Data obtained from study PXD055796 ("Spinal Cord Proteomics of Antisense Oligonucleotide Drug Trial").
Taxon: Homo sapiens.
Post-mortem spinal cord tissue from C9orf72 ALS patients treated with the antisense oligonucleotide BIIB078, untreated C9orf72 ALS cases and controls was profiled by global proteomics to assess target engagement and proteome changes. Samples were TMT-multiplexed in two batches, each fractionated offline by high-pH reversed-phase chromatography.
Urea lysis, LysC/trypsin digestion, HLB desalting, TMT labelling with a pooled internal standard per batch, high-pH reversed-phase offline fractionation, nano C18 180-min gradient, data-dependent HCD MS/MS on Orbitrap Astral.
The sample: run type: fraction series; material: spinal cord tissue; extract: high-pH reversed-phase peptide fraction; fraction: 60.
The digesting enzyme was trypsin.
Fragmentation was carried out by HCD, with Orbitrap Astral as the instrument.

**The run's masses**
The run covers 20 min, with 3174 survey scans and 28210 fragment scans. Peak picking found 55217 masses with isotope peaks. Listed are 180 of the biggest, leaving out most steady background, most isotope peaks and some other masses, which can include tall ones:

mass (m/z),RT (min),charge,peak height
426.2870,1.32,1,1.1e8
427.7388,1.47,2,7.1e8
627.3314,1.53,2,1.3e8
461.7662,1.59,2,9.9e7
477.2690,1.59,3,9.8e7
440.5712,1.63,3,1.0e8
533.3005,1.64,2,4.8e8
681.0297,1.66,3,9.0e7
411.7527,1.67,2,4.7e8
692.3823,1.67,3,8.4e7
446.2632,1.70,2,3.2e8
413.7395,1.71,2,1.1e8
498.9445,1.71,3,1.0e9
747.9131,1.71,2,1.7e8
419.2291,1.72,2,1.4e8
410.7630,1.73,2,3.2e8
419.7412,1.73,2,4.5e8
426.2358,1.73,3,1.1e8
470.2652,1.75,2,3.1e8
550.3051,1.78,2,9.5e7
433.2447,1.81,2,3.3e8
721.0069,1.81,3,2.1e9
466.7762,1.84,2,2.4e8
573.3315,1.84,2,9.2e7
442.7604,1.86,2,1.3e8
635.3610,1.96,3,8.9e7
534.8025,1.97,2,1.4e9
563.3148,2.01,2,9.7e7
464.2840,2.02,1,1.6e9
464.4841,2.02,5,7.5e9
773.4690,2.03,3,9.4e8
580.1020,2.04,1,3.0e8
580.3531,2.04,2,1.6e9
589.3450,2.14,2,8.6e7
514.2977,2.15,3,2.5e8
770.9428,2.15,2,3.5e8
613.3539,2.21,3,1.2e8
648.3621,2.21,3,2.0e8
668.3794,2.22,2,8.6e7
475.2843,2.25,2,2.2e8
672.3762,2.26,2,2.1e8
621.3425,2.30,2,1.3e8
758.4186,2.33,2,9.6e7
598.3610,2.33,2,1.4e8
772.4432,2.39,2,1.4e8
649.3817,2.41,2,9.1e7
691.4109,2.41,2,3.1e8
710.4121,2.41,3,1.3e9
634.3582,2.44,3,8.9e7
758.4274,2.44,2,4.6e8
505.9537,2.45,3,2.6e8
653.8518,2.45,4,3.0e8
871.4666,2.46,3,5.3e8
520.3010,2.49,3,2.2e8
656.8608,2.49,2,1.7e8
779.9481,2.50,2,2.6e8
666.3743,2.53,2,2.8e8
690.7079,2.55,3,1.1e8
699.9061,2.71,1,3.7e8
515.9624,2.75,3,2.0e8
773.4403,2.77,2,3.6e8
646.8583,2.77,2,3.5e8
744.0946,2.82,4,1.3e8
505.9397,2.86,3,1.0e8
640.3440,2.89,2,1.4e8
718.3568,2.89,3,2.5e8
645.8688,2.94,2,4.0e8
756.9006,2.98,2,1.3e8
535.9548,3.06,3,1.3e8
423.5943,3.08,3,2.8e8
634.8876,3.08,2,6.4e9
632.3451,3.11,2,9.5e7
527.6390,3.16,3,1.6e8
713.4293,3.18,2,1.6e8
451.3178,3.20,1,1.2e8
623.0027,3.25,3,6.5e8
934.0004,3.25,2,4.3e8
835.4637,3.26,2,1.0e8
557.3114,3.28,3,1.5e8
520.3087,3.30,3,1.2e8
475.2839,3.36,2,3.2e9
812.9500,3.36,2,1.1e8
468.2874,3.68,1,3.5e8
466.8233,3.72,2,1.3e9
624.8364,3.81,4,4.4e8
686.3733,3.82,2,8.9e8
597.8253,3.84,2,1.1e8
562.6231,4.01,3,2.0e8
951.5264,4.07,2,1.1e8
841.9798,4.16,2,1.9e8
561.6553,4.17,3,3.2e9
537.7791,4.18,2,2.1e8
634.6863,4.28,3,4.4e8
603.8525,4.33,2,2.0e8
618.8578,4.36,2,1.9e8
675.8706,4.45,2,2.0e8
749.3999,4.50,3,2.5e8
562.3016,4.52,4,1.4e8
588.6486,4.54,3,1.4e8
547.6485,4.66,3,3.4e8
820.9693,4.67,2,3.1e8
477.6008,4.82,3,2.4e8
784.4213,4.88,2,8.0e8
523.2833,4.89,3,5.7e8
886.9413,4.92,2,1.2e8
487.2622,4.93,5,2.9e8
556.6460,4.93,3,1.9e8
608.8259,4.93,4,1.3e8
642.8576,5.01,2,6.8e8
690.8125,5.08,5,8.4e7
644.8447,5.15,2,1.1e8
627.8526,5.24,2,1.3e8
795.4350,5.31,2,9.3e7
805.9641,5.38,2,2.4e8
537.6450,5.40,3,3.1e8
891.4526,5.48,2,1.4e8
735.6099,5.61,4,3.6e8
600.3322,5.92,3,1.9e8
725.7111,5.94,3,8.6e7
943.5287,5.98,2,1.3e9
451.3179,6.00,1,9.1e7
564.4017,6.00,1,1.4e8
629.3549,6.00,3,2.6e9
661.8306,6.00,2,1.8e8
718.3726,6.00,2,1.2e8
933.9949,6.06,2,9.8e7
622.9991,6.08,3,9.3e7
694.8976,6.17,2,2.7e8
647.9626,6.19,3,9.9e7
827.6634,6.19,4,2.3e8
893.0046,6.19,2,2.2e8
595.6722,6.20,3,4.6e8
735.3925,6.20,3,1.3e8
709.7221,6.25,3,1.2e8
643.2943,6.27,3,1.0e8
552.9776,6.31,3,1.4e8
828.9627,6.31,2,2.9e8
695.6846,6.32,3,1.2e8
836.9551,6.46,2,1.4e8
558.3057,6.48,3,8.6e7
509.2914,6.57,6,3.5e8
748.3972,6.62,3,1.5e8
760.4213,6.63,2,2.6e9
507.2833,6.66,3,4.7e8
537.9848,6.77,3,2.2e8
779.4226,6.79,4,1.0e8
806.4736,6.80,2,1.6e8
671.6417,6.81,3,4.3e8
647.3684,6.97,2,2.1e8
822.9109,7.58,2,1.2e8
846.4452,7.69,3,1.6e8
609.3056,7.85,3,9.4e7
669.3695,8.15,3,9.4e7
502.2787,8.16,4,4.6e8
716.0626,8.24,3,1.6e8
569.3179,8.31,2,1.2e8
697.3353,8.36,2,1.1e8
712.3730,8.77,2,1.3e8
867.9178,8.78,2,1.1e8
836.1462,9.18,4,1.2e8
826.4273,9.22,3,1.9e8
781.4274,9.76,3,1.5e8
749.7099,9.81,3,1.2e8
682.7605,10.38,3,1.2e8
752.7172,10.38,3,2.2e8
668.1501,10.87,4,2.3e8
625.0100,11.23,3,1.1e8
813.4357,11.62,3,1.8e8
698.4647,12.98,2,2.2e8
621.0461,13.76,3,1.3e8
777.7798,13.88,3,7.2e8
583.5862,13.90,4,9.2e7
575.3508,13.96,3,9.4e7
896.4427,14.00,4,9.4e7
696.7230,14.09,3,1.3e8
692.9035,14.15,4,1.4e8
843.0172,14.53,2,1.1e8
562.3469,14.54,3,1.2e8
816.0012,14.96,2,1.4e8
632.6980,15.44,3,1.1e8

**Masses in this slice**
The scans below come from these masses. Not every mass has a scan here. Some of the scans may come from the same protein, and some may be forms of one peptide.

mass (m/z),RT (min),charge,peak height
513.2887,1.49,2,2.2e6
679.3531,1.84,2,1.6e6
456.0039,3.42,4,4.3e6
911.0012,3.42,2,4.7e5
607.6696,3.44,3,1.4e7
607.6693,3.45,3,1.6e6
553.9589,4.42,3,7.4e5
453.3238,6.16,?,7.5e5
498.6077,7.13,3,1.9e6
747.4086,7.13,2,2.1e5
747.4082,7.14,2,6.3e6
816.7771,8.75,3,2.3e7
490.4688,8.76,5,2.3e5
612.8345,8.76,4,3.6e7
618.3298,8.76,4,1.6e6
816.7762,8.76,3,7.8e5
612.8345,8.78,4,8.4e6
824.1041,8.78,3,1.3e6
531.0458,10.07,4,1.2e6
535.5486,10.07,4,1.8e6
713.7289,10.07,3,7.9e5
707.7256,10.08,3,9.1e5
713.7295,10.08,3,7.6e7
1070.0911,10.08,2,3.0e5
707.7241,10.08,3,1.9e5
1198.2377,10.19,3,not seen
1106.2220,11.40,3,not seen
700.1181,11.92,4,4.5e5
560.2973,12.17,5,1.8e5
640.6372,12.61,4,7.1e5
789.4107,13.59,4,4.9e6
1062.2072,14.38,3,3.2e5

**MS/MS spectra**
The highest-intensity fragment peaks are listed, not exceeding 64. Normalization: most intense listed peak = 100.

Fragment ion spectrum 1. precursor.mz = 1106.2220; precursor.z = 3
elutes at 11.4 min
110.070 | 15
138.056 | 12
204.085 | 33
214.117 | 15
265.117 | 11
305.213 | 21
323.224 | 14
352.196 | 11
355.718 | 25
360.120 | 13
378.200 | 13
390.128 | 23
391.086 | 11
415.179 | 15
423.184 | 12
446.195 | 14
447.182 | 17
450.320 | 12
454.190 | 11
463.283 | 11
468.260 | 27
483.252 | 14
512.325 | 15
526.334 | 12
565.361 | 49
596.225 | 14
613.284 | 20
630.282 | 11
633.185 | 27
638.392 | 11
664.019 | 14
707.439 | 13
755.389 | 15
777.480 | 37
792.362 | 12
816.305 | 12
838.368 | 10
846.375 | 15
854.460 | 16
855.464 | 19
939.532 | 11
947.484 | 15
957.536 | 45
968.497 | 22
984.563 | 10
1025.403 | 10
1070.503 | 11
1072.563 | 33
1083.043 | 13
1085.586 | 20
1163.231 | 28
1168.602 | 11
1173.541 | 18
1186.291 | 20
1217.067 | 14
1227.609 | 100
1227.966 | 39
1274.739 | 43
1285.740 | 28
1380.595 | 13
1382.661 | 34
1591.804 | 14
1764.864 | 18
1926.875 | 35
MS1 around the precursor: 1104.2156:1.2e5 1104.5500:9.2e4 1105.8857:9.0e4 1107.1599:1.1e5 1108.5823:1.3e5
Proposed peptide: [TMTpro]-GTYEVGLEDNIGSN[Deamidated]TEVFTYNAANK[TMTpro] at M+1
ID confidence: 0.50
Close rivals: [TMTpro]-GTYEVGLEDNIGSNTEVFTYNAANK[TMTpro] at M+2 [0.20]; another sequence or form [0.30]
The extra dalton could be deamidation or an isotope peak.
Source protein: Nidogen-2 (NID2, Q14112), if the peptide is right
Ion assignments, assuming the first: 305.213 [cleaved tag]; 463.283 [b2]; 565.361 [y2]; 707.439 [y4]; 755.389 [b4]; 854.460 [b5]; 855.464 [b5 M+1]; 1085.586 [y7]; 1382.661 [b10]

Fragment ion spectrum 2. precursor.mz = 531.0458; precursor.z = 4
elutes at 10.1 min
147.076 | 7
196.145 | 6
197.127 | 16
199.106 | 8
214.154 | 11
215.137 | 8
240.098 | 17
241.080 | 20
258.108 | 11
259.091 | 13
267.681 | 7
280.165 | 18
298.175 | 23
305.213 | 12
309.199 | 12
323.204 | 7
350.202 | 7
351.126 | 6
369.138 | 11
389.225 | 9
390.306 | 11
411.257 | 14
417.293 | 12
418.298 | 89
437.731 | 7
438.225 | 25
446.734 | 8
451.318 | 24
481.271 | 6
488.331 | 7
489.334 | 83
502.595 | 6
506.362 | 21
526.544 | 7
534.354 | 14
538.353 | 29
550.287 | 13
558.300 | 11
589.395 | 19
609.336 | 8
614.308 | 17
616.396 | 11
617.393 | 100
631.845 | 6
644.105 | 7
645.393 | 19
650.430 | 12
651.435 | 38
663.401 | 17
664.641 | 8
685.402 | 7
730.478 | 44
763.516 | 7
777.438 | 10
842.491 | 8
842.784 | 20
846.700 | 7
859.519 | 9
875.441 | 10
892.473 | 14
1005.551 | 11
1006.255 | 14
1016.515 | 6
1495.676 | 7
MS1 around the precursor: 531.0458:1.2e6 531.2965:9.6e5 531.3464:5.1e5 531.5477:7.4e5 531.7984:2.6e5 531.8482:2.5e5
Proposed peptide: [TMTpro]-IAQLEEQLDNET[Dehydrated]K[TMTpro]
ID confidence: 0.90
Source protein: Myosin-9 (MYH9, P35579)
Ion assignments: 240.098 [internal EQ-H2O]; 241.080 [internal EE-H2O]; 258.108 [internal EQ]; 259.091 [internal EE]; 267.681 [y2^2]; 305.213 [cleaved tag]; 389.225 [y4^2]; 390.306 [a1]; 418.298 [b1]; 437.731 [y5-H2O^2]; 438.225 [y5-NH3^2]; 446.734 [y5^2]; 451.318 [y1]; 489.334 [b2]; 526.544 [parent-H2O^4]; 534.354 [y2]; 558.300 [y7-H2O^2]; 589.395 [a3]; 617.393 [b3]; 645.393 [y3-H2O]; 663.401 [y3]; 730.478 [b4]; 777.438 [y4]; 842.491 [b5-NH3]; 859.519 [b5]; 875.441 [y5-NH3]; 892.473 [y5]; 1005.551 [y6]

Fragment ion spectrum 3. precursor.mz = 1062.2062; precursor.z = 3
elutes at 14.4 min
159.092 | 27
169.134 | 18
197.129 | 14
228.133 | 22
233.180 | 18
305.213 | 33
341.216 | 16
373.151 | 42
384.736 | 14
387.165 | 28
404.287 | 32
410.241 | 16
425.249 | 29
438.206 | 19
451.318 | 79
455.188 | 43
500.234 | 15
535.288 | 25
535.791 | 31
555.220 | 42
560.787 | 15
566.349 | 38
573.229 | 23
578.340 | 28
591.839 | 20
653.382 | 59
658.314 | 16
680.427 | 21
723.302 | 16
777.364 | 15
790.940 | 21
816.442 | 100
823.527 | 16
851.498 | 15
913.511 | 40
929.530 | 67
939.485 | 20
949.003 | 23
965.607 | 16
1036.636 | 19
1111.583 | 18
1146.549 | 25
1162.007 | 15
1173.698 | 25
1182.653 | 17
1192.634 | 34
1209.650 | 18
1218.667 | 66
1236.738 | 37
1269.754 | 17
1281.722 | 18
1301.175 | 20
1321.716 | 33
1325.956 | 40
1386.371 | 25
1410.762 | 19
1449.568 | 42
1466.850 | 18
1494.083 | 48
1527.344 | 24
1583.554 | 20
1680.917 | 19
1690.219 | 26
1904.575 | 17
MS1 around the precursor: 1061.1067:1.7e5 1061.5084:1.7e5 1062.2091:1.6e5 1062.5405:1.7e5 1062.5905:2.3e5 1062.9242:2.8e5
Proposed peptide: AEWADIDPVPQNDGPNPVVQIIYSDK[TMTpro]
ID confidence: 0.90
Source protein: Protein farnesyltransferase/geranylgeranyltransferase type-1 subunit alpha (FNTA, P49354)
Ion assignments: 159.092 [immonium W]; 305.213 [cleaved tag]; 341.216 [internal VQI]; 373.151 [internal WAD]; 387.165 [b3]; 410.241 [internal NPVV]; 451.318 [y1]; 455.188 [internal PQND]; 555.220 [b5-H2O]; 566.349 [y2]; 573.229 [b5]; 653.382 [y3]; 816.442 [y4]; 929.530 [y5]; 1192.634 [y19^2]; 1269.754 [y8]

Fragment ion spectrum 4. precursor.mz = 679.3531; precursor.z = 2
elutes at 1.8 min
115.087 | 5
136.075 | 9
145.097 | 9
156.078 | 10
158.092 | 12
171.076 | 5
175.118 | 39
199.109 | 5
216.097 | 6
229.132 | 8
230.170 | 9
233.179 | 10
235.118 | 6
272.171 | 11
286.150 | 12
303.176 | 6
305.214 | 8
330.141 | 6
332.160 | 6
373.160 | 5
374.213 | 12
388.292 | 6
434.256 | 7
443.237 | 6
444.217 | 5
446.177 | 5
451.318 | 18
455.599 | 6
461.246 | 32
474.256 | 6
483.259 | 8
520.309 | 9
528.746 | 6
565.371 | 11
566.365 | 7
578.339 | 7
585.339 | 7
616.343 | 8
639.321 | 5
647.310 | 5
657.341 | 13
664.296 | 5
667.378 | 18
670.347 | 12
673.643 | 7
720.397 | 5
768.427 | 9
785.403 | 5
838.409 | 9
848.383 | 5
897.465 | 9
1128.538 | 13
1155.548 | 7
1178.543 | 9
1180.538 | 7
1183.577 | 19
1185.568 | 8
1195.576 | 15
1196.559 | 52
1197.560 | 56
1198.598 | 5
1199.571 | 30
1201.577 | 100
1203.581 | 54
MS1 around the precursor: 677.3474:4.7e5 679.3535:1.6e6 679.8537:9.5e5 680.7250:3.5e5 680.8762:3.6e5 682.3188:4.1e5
Proposed peptide: [TMTpro]-NTFTESAGAR
ID confidence: 0.99
Source protein: Collagen alpha-1(XII) chain (COL12A1, Q99715)
Ion assignments: 158.092 [y1-NH3]; 175.118 [y1]; 216.097 [internal SAG]; 229.132 [y2-NH3]; 286.150 [y3-NH3]; 303.176 [y3]; 305.214 [cleaved tag]; 374.213 [y4]; 443.237 [y5-H2O]; 444.217 [y5-NH3]; 461.246 [y5]; 520.309 [b2]; 667.378 [b3]; 670.347 [parent-H2O^2]; 768.427 [b4]; 838.409 [y8]; 897.465 [b5]; 1183.577 [b9]

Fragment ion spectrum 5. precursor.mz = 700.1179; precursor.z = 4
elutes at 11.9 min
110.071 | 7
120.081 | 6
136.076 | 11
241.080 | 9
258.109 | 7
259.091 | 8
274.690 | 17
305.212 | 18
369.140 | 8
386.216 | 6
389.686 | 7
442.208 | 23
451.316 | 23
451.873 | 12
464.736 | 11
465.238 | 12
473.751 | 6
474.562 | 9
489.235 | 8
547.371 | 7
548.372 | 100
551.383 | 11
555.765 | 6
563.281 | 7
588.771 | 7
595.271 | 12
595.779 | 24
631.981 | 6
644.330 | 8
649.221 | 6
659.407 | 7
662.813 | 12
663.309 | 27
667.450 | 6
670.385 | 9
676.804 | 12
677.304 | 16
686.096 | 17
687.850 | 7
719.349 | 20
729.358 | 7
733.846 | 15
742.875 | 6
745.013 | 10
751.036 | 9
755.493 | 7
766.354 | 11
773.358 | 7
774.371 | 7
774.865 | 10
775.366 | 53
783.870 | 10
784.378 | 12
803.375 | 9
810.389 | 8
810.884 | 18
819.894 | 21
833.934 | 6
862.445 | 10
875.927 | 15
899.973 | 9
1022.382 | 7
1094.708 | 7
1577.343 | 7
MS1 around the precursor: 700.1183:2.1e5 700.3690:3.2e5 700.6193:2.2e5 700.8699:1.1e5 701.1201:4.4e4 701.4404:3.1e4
Proposed peptide: [TMTpro]-DLHEEM[Oxidation]NYITAIIEEQPK[TMTpro]
ID confidence: 0.90
Source protein: Protein farnesyltransferase/geranylgeranyltransferase type-1 subunit alpha (FNTA, P49354)
Ion assignments: 110.071 [immonium H]; 136.076 [immonium Y]; 274.690 [y2^2]; 305.212 [cleaved tag]; 451.316 [y1]; 464.736 [b5^2]; 465.238 [b5^2 M+1]; 548.372 [y2]; 595.271 [b7^2]; 659.407 [y3-NH3]; 670.385 [b3]; 676.804 [b8^2]; 677.304 [b8^2 M+1]; 774.865 [b10-H2O^2]; 775.366 [b10-NH3^2]; 783.870 [b10^2]; 784.378 [b10^2 M+1]; 810.389 [b11-H2O^2]; 810.884 [b11-NH3^2]; 875.927 [b12^2]

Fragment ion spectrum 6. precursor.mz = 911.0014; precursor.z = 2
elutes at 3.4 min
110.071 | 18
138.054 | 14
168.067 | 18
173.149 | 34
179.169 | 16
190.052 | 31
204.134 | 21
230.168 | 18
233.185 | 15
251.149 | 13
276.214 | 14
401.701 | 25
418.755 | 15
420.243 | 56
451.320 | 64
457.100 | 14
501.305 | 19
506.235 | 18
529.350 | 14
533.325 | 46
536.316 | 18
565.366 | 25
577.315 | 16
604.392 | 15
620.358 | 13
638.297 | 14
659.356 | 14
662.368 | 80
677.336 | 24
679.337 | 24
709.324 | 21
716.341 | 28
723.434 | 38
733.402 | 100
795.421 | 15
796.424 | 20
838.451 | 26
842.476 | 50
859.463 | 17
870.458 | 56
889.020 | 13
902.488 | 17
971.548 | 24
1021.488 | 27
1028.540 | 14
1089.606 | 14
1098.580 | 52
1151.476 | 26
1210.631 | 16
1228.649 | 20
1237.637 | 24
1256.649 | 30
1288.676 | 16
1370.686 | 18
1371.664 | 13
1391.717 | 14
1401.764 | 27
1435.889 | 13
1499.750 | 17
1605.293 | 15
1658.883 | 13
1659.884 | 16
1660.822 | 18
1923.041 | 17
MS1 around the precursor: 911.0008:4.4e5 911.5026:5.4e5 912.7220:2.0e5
Proposed peptide: [TMTpro]-DLEAHIDSANK[TMTpro]
ID confidence: 0.99
Source protein: Myosin-9 (MYH9, P35579)
Ion assignments: 110.071 [immonium H]; 251.149 [internal HI]; 420.243 [b1]; 451.320 [y1]; 533.325 [b2]; 565.366 [y2]; 662.368 [b3]; 677.336 [b10-NH3^2]; 723.434 [y4]; 733.402 [b4]; 838.451 [y5]; 870.458 [b5]; 902.488 [parent-NH3^2]; 1098.580 [b7]; 1228.649 [a9]; 1256.649 [b9]; 1288.676 [y9]; 1370.686 [b10]; 1401.764 [y10]

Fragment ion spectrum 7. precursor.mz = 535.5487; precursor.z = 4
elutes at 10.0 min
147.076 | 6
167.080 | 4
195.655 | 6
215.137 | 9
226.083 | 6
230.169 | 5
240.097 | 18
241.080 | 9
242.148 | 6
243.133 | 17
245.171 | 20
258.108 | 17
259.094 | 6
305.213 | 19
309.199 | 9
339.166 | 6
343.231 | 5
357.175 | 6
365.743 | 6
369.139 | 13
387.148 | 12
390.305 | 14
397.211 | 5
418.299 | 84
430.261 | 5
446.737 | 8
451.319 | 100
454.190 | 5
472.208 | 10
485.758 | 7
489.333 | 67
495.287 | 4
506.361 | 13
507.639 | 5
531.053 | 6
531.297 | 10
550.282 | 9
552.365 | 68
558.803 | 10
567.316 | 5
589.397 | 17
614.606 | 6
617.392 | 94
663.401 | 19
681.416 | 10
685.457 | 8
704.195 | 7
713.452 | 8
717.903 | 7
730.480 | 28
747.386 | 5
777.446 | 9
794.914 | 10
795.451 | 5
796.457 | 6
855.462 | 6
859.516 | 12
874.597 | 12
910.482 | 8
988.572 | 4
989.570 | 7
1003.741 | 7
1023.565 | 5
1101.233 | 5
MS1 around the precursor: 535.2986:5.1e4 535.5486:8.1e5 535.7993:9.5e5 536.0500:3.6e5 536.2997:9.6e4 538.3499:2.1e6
Relative to scan 2, this peptide measures about 18.01 Da heavier. Shared peaks include that scan's b1, b2, b3, b4, b5 and y1. Shifted by that mass: that scan's y2 to 552.365, y3 to 681.416, y4 to 795.451, y5 to 910.482, y6 to 1023.565.
Proposed peptide: [TMTpro]-IAQLEEQLDNETK[TMTpro]
ID confidence: 0.99
Source protein: Myosin-9 (MYH9, P35579)
Ion assignments: 215.137 [internal LE-CO]; 240.097 [internal EQ-H2O]; 241.080 [internal EE-H2O]; 242.148 [internal QL]; 243.133 [internal LE]; 258.108 [internal EQ]; 259.094 [internal EE]; 305.213 [cleaved tag]; 357.175 [internal QLD]; 369.139 [internal EEQ-H2O]; 387.148 [internal EEQ]; 390.305 [a1]; 418.299 [b1]; 446.737 [y5-H2O^2]; 451.319 [y1]; 489.333 [b2]; 531.053 [parent-H2O^4]; 531.297 [parent-NH3^4]; 552.365 [y2]; 567.316 [y7-H2O^2]; 589.397 [a3]; 617.392 [b3]; 663.401 [y3-H2O]; 681.416 [y3]; 713.452 [b4-NH3]; 730.480 [b4]; 777.446 [y4-H2O]; 795.451 [y4]; 859.516 [b5]; 910.482 [y5]; 988.572 [b6]; 1023.565 [y6]

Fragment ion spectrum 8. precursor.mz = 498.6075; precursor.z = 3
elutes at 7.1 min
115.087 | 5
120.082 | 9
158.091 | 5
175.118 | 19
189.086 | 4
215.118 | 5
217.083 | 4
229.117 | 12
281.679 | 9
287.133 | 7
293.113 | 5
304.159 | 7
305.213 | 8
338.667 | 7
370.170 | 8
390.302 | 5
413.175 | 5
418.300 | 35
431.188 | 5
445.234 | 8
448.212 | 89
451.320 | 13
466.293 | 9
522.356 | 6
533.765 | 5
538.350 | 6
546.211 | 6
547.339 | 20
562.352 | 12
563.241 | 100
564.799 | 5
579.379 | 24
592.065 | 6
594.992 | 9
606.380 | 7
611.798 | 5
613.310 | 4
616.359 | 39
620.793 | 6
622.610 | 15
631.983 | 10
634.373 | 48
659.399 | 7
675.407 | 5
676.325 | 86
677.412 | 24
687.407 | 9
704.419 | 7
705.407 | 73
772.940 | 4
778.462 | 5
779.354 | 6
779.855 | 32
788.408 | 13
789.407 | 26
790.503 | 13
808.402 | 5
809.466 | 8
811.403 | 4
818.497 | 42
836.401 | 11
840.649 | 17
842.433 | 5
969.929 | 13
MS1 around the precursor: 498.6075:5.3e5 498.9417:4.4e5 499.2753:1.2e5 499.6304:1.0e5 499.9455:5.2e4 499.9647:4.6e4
Proposed peptide: [TMTpro]-IESALLDGSER
ID confidence: 0.99
Source protein: Nidogen-2 (NID2, Q14112)
Ion assignments: 158.091 [y1-NH3]; 175.118 [y1]; 189.086 [internal ES-CO]; 217.083 [internal ES]; 229.117 [internal LD]; 287.133 [y2-NH3]; 304.159 [y2]; 305.213 [cleaved tag]; 338.667 [y6^2]; 390.302 [a1]; 418.300 [b1]; 431.188 [y4-NH3]; 448.212 [y4]; 546.211 [y5-NH3]; 547.339 [b2]; 563.241 [y5]; 606.380 [a3]; 616.359 [b3-H2O]; 634.373 [b3]; 676.325 [y6]; 677.412 [a4]; 687.407 [b4-H2O]; 705.407 [b4]; 789.407 [y7]; 790.503 [a5]; 818.497 [b5]; 842.433 [y8-H2O]

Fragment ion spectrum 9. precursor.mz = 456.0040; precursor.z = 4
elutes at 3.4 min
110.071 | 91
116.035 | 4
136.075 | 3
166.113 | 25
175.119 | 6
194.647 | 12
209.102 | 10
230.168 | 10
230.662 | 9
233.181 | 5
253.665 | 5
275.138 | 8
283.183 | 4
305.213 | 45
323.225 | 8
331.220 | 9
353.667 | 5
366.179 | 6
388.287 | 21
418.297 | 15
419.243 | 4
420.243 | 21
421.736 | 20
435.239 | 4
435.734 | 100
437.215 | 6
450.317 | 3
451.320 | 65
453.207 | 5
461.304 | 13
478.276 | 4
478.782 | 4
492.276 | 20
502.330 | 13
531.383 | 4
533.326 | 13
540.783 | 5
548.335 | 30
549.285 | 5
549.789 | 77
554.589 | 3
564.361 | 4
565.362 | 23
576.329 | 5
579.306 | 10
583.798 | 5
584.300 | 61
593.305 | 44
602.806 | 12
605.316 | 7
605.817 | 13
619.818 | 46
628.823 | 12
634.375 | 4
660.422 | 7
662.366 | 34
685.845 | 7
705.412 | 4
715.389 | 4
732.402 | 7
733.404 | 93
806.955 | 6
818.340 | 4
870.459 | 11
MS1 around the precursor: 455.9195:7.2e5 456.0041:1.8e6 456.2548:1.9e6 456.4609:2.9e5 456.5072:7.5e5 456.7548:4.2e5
Same neutral mass as scan 6, at another charge and at about the same time. Recurring here: scan 6's b1, b2, b3, b4, b5, y1 and y2.
Proposed peptide: [TMTpro]-DLEAHIDSANK[TMTpro]
ID confidence: 0.99
Source protein: Myosin-9 (MYH9, P35579)
Ion assignments: 110.071 [immonium H]; 209.102 [internal AH]; 283.183 [y2^2]; 305.213 [cleaved tag]; 366.179 [internal HID]; 420.243 [b1]; 435.734 [b5^2]; 437.215 [internal AHID]; 451.320 [y1]; 453.207 [internal HIDS]; 492.276 [b6^2]; 533.326 [b2]; 540.783 [b7-H2O^2]; 548.335 [y2-NH3]; 549.789 [b7^2]; 565.362 [y2]; 584.300 [b8-H2O^2]; 593.305 [b8^2]; 619.818 [b9-H2O^2]; 628.823 [b9^2]; 634.375 [a3]; 662.366 [b3]; 685.845 [b10^2]; 705.412 [y4-H2O]; 715.389 [b4-H2O]; 733.404 [b4]; 870.459 [b5]

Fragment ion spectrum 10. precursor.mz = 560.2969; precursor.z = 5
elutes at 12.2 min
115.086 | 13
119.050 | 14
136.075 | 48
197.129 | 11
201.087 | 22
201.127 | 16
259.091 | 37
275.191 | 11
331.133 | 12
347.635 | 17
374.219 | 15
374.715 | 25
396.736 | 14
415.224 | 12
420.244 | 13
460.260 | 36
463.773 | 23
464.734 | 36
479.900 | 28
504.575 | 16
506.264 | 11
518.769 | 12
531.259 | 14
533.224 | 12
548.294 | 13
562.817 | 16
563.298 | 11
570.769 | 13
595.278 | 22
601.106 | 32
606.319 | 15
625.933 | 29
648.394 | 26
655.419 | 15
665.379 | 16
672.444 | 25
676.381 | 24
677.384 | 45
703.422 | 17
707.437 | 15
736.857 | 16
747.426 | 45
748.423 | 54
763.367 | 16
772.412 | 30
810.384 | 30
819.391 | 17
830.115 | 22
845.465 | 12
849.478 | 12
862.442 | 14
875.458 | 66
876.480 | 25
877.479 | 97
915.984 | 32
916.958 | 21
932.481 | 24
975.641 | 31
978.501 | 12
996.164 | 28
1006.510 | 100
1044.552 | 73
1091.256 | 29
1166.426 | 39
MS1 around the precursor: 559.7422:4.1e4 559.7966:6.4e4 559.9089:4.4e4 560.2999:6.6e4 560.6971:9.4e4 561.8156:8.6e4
Proposed peptide: [TMTpro]-DLHEEM[Oxidation]NYITAIIEEQPK[TMTpro]
ID confidence: 0.90
Source protein: Protein farnesyltransferase/geranylgeranyltransferase type-1 subunit alpha (FNTA, P49354)
Ion assignments: 136.075 [immonium Y]; 420.244 [b1]; 464.734 [b5^2]; 595.278 [b7^2]; 810.384 [b11-H2O^2]; 819.391 [b11^2]; 932.481 [b13^2]

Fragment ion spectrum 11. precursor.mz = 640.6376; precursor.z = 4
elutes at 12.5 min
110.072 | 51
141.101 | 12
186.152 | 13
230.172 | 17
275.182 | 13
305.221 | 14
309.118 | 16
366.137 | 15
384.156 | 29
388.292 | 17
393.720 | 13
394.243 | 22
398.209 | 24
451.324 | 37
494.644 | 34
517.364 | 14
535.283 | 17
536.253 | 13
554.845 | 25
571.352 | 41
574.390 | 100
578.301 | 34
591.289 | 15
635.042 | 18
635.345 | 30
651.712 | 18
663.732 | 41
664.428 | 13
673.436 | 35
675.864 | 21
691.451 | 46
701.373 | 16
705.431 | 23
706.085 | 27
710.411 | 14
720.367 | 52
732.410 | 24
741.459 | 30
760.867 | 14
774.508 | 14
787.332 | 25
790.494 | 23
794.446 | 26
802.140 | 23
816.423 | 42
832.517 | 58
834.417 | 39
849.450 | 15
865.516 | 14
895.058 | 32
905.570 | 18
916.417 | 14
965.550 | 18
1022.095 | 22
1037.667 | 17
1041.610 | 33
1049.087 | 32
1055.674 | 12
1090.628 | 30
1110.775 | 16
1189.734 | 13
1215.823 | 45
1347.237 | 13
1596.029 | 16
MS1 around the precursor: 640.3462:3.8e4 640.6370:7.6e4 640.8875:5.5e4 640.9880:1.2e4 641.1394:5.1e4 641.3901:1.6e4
Proposed peptide: [TMTpro]-LVGMPYLHEVLK[TMTpro]PVISR
ID confidence: 0.90
Source protein: RasGAP-activating-like protein 1 (RASAL1, O95294)
Ion assignments: 110.072 [immonium H]; 494.644 [y10^3]; 517.364 [b2]; 571.352 [y5]; 574.390 [b3]; 663.732 [b12^3]; 664.428 [y9-NH3^2]; 705.431 [b4]; 741.459 [y10^2]; 774.508 [internal EVLK[TMTpro]]; 965.550 [b6]; 1022.095 [y15^2]; 1215.823 [y8]

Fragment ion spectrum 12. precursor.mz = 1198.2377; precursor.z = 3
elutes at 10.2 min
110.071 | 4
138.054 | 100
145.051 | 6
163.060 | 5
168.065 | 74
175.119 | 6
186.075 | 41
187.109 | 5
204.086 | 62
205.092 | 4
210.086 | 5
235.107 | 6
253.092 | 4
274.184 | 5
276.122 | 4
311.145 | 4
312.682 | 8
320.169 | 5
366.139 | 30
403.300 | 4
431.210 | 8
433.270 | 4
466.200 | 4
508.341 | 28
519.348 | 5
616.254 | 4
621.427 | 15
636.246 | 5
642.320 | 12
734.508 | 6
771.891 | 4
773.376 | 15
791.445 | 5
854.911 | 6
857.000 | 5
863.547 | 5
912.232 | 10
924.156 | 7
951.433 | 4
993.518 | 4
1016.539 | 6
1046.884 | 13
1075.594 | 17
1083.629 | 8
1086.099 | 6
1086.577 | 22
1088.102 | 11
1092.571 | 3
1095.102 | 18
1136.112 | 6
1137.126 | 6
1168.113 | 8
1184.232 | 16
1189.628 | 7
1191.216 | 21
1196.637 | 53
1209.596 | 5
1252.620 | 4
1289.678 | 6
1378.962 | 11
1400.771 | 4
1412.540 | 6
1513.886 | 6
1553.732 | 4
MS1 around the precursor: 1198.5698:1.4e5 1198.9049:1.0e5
Proposed peptide: [TMTpro]-EAGNITTDGYEILGK[TMTpro] with an N-glycan of about 1404 Da, composition not settled
ID confidence: 0.90
Source protein: Collagen alpha-1(XII) chain (COL12A1, Q99715)
Ion assignments: 138.054 [HexNAc fragment oxonium]; 168.065 [HexNAc-2H2O oxonium]; 186.075 [HexNAc-H2O oxonium]; 204.086 [HexNAc oxonium]; 366.139 [HexHexNAc oxonium]; 431.210 [internal ITTD]; 508.341 [y2]; 621.427 [y3]; 734.508 [y4]; 863.547 [y5]; 1083.629 [y7]; 1095.102 [Y0^2]; 1196.637 [Y1^2]; 1400.771 [y10]

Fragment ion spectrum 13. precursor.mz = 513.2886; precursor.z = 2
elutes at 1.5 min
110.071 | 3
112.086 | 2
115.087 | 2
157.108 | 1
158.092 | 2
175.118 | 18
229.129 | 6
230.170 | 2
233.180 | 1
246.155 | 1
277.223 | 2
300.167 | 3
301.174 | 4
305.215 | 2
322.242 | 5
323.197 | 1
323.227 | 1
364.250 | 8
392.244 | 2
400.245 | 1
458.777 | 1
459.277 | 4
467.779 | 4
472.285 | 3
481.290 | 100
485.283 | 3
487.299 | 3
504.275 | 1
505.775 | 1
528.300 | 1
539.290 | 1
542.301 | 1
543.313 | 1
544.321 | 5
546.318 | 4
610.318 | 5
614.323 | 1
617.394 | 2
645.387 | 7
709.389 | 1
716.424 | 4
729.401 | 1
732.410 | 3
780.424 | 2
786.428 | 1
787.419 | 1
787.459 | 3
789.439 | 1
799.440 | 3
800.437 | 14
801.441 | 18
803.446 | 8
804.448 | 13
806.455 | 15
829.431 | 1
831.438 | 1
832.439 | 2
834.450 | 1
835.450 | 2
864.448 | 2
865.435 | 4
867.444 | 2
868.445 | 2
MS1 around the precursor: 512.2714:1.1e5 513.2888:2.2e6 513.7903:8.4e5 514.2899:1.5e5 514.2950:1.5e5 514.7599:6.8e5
Proposed peptide: [TMTpro]-SM[Oxidation]AVAAR
ID confidence: 0.99
Source protein: Myosin-9 (MYH9, P35579) (or a close relative)
Ion assignments: 112.086 [immonium R-NH3]; 157.108 [y1-H2O]; 158.092 [y1-NH3]; 175.118 [y1]; 229.129 [y2-NH3]; 246.155 [y2]; 300.167 [y3-NH3]; 305.215 [cleaved tag]; 364.250 [a1]; 392.244 [b1]; 481.290 [parent-CH4SO^2]; 487.299 [y5]; 546.318 [b3-CH4SO]; 610.318 [b3]; 645.387 [b4-CH4SO]; 709.389 [b4]; 716.424 [b5-CH4SO]; 780.424 [b5]; 787.459 [b6-CH4SO]

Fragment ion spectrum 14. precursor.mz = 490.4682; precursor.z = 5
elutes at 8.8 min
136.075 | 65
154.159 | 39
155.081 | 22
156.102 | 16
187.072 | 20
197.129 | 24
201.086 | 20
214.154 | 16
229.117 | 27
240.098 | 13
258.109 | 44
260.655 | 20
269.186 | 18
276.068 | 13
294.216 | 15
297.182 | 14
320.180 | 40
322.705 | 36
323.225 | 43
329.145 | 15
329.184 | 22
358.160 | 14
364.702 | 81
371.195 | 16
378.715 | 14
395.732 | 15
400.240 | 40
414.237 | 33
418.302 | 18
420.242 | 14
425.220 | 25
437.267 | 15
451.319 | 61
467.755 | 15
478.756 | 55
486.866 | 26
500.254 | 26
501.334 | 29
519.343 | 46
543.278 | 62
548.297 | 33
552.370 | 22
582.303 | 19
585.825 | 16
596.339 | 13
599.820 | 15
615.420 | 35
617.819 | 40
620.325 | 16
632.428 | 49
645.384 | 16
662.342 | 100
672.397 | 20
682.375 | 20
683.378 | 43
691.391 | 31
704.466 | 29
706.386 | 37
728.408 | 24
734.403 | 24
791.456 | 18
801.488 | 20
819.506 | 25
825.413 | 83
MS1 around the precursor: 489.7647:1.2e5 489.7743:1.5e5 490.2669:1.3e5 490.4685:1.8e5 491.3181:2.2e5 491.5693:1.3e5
Proposed peptide: [TMTpro]-HSQAVEELAEQLEQTK[TMTpro]
ID confidence: 0.99
Source protein: Myosin-9 (MYH9, P35579)
Ion assignments: 320.180 [b3-H2O^2]; 329.145 [internal AEQ]; 329.184 [b3^2]; 358.160 [internal VEE]; 364.702 [b4^2]; 414.237 [b5^2]; 451.319 [y1]; 478.756 [b6^2]; 486.866 [parent-H2O^5]; 543.278 [b7^2]; 552.370 [y2]; 599.820 [b8^2]; 791.456 [y4-H2O]

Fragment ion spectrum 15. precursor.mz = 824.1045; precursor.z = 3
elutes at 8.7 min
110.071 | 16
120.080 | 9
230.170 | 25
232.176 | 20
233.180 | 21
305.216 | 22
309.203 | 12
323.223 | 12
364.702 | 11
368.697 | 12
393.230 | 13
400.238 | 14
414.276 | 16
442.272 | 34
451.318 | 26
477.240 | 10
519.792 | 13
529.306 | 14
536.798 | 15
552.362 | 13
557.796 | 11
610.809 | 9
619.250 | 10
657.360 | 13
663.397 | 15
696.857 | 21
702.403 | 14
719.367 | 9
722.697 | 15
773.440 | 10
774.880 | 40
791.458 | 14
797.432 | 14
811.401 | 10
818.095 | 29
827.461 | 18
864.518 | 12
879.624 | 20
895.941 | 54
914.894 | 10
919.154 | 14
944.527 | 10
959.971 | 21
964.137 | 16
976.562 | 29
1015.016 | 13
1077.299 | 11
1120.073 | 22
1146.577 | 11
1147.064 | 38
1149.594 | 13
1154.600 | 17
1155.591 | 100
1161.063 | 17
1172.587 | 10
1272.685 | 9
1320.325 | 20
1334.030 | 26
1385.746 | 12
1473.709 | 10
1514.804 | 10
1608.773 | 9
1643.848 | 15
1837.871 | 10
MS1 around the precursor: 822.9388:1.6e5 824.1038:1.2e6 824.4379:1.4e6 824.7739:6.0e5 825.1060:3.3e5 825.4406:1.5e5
Relative to scan 14, this peptide measures about 21.99 Da heavier. The peaks in common include scan 14's b4^2, y1 and y2.
Proposed peptide: [TMTpro]-HSQAVEELAEQLEQTK[TMTpro], carrying a sodium ion in place of a proton (+21.982 Da) at an undetermined site
ID confidence: 0.90
Source protein: Myosin-9 (MYH9, P35579)
Ion assignments: 110.071 [immonium H]; 364.702 [b4^2]; 414.276 [a1]; 442.272 [b1]; 451.318 [y1]; 529.306 [b2]; 536.798 [y6^2]; 552.362 [y2]; 657.360 [b3]; 663.397 [y3-NH3]; 818.095 [parent-H2O^3]; 827.461 [b5]; 895.941 [b13^2]; 944.527 [y5]; 959.971 [b14^2]; 1015.016 [y15^2]; 1272.685 [y8]; 1385.746 [y9]; 1514.804 [y10]; 1643.848 [y11]

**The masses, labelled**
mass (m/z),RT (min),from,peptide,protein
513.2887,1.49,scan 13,[TMTpro]-SM[Oxidation]AVAAR,MYH9 (or a close relative)
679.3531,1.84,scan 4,[TMTpro]-NTFTESAGAR,COL12A1
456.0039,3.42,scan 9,[TMTpro]-DLEAHIDSANK[TMTpro],MYH9
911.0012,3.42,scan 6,[TMTpro]-DLEAHIDSANK[TMTpro],MYH9
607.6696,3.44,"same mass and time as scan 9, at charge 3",[TMTpro]-DLEAHIDSANK[TMTpro],MYH9
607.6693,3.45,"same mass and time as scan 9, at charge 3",[TMTpro]-DLEAHIDSANK[TMTpro],MYH9
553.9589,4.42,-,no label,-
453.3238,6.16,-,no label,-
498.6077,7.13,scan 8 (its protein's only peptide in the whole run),[TMTpro]-IESALLDGSER,NID2 (rests on one peptide)
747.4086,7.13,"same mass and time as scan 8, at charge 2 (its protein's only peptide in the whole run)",[TMTpro]-IESALLDGSER,NID2 (rests on one peptide)
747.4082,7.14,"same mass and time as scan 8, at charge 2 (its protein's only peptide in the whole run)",[TMTpro]-IESALLDGSER,NID2 (rests on one peptide)
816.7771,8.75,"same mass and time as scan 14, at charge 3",[TMTpro]-HSQAVEELAEQLEQTK[TMTpro],MYH9
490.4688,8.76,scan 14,[TMTpro]-HSQAVEELAEQLEQTK[TMTpro],MYH9
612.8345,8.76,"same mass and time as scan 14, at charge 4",[TMTpro]-HSQAVEELAEQLEQTK[TMTpro],MYH9
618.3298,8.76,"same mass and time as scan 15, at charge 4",[TMTpro]-HSQAVEELAEQLEQTK[TMTpro] + a sodium ion in place of a proton (+21.982 Da) (site open),MYH9
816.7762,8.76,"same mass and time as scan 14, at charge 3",[TMTpro]-HSQAVEELAEQLEQTK[TMTpro],MYH9
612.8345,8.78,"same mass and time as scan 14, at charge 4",[TMTpro]-HSQAVEELAEQLEQTK[TMTpro],MYH9
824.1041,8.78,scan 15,[TMTpro]-HSQAVEELAEQLEQTK[TMTpro] with a sodium ion in place of a proton (+21.982 Da); the site is not settled,MYH9
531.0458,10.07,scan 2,[TMTpro]-IAQLEEQLDNET[Dehydrated]K[TMTpro],MYH9
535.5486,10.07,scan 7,[TMTpro]-IAQLEEQLDNETK[TMTpro],MYH9
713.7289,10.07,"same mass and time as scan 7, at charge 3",[TMTpro]-IAQLEEQLDNETK[TMTpro],MYH9
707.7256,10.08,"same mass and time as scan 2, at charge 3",[TMTpro]-IAQLEEQLDNET[Dehydrated]K[TMTpro],MYH9
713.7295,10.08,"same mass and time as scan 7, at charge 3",[TMTpro]-IAQLEEQLDNETK[TMTpro],MYH9
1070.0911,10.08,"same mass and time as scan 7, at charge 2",[TMTpro]-IAQLEEQLDNETK[TMTpro],MYH9
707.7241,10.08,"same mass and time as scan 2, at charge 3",[TMTpro]-IAQLEEQLDNET[Dehydrated]K[TMTpro],MYH9
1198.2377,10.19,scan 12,"[TMTpro]-EAGNITTDGYEILGK[TMTpro], glycosylated (about 1404 Da of glycan, composition uncertain)",COL12A1
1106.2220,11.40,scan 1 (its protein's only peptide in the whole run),[TMTpro]-GTYEVGLEDNIGSN[Deamidated]TEVFTYNAANK[TMTpro] at M+1 (uncertain),"NID2, if the peptide is right (rests on one peptide)"
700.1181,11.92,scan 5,[TMTpro]-DLHEEM[Oxidation]NYITAIIEEQPK[TMTpro],FNTA
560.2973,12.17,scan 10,[TMTpro]-DLHEEM[Oxidation]NYITAIIEEQPK[TMTpro],FNTA
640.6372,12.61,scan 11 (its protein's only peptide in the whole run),[TMTpro]-LVGMPYLHEVLK[TMTpro]PVISR,RASAL1 (rests on one peptide)
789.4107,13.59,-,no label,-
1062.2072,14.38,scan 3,AEWADIDPVPQNDGPNPVVQIIYSDK[TMTpro],FNTA

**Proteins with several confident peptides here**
- Scans 2, 6, 7, 9, 13, 14 and 15: 4 peptides of Myosin-9 (MYH9, P35579). These scans cover residues 1194-1209, 1606-1612, 1621-1631 and 1816-1828 of its 1960 residues. 1 of the peptides could also come from a close relative.
- Scans 3, 5 and 10: 2 peptides of Protein farnesyltransferase/geranylgeranyltransferase type-1 subunit alpha (FNTA, P49354). These scans cover residues 70-95 and 147-164 of its 379 residues.
- Scans 4 and 12: 2 peptides of Collagen alpha-1(XII) chain (COL12A1, Q99715). These scans cover residues 229-238 and 2676-2690 of its 3063 residues.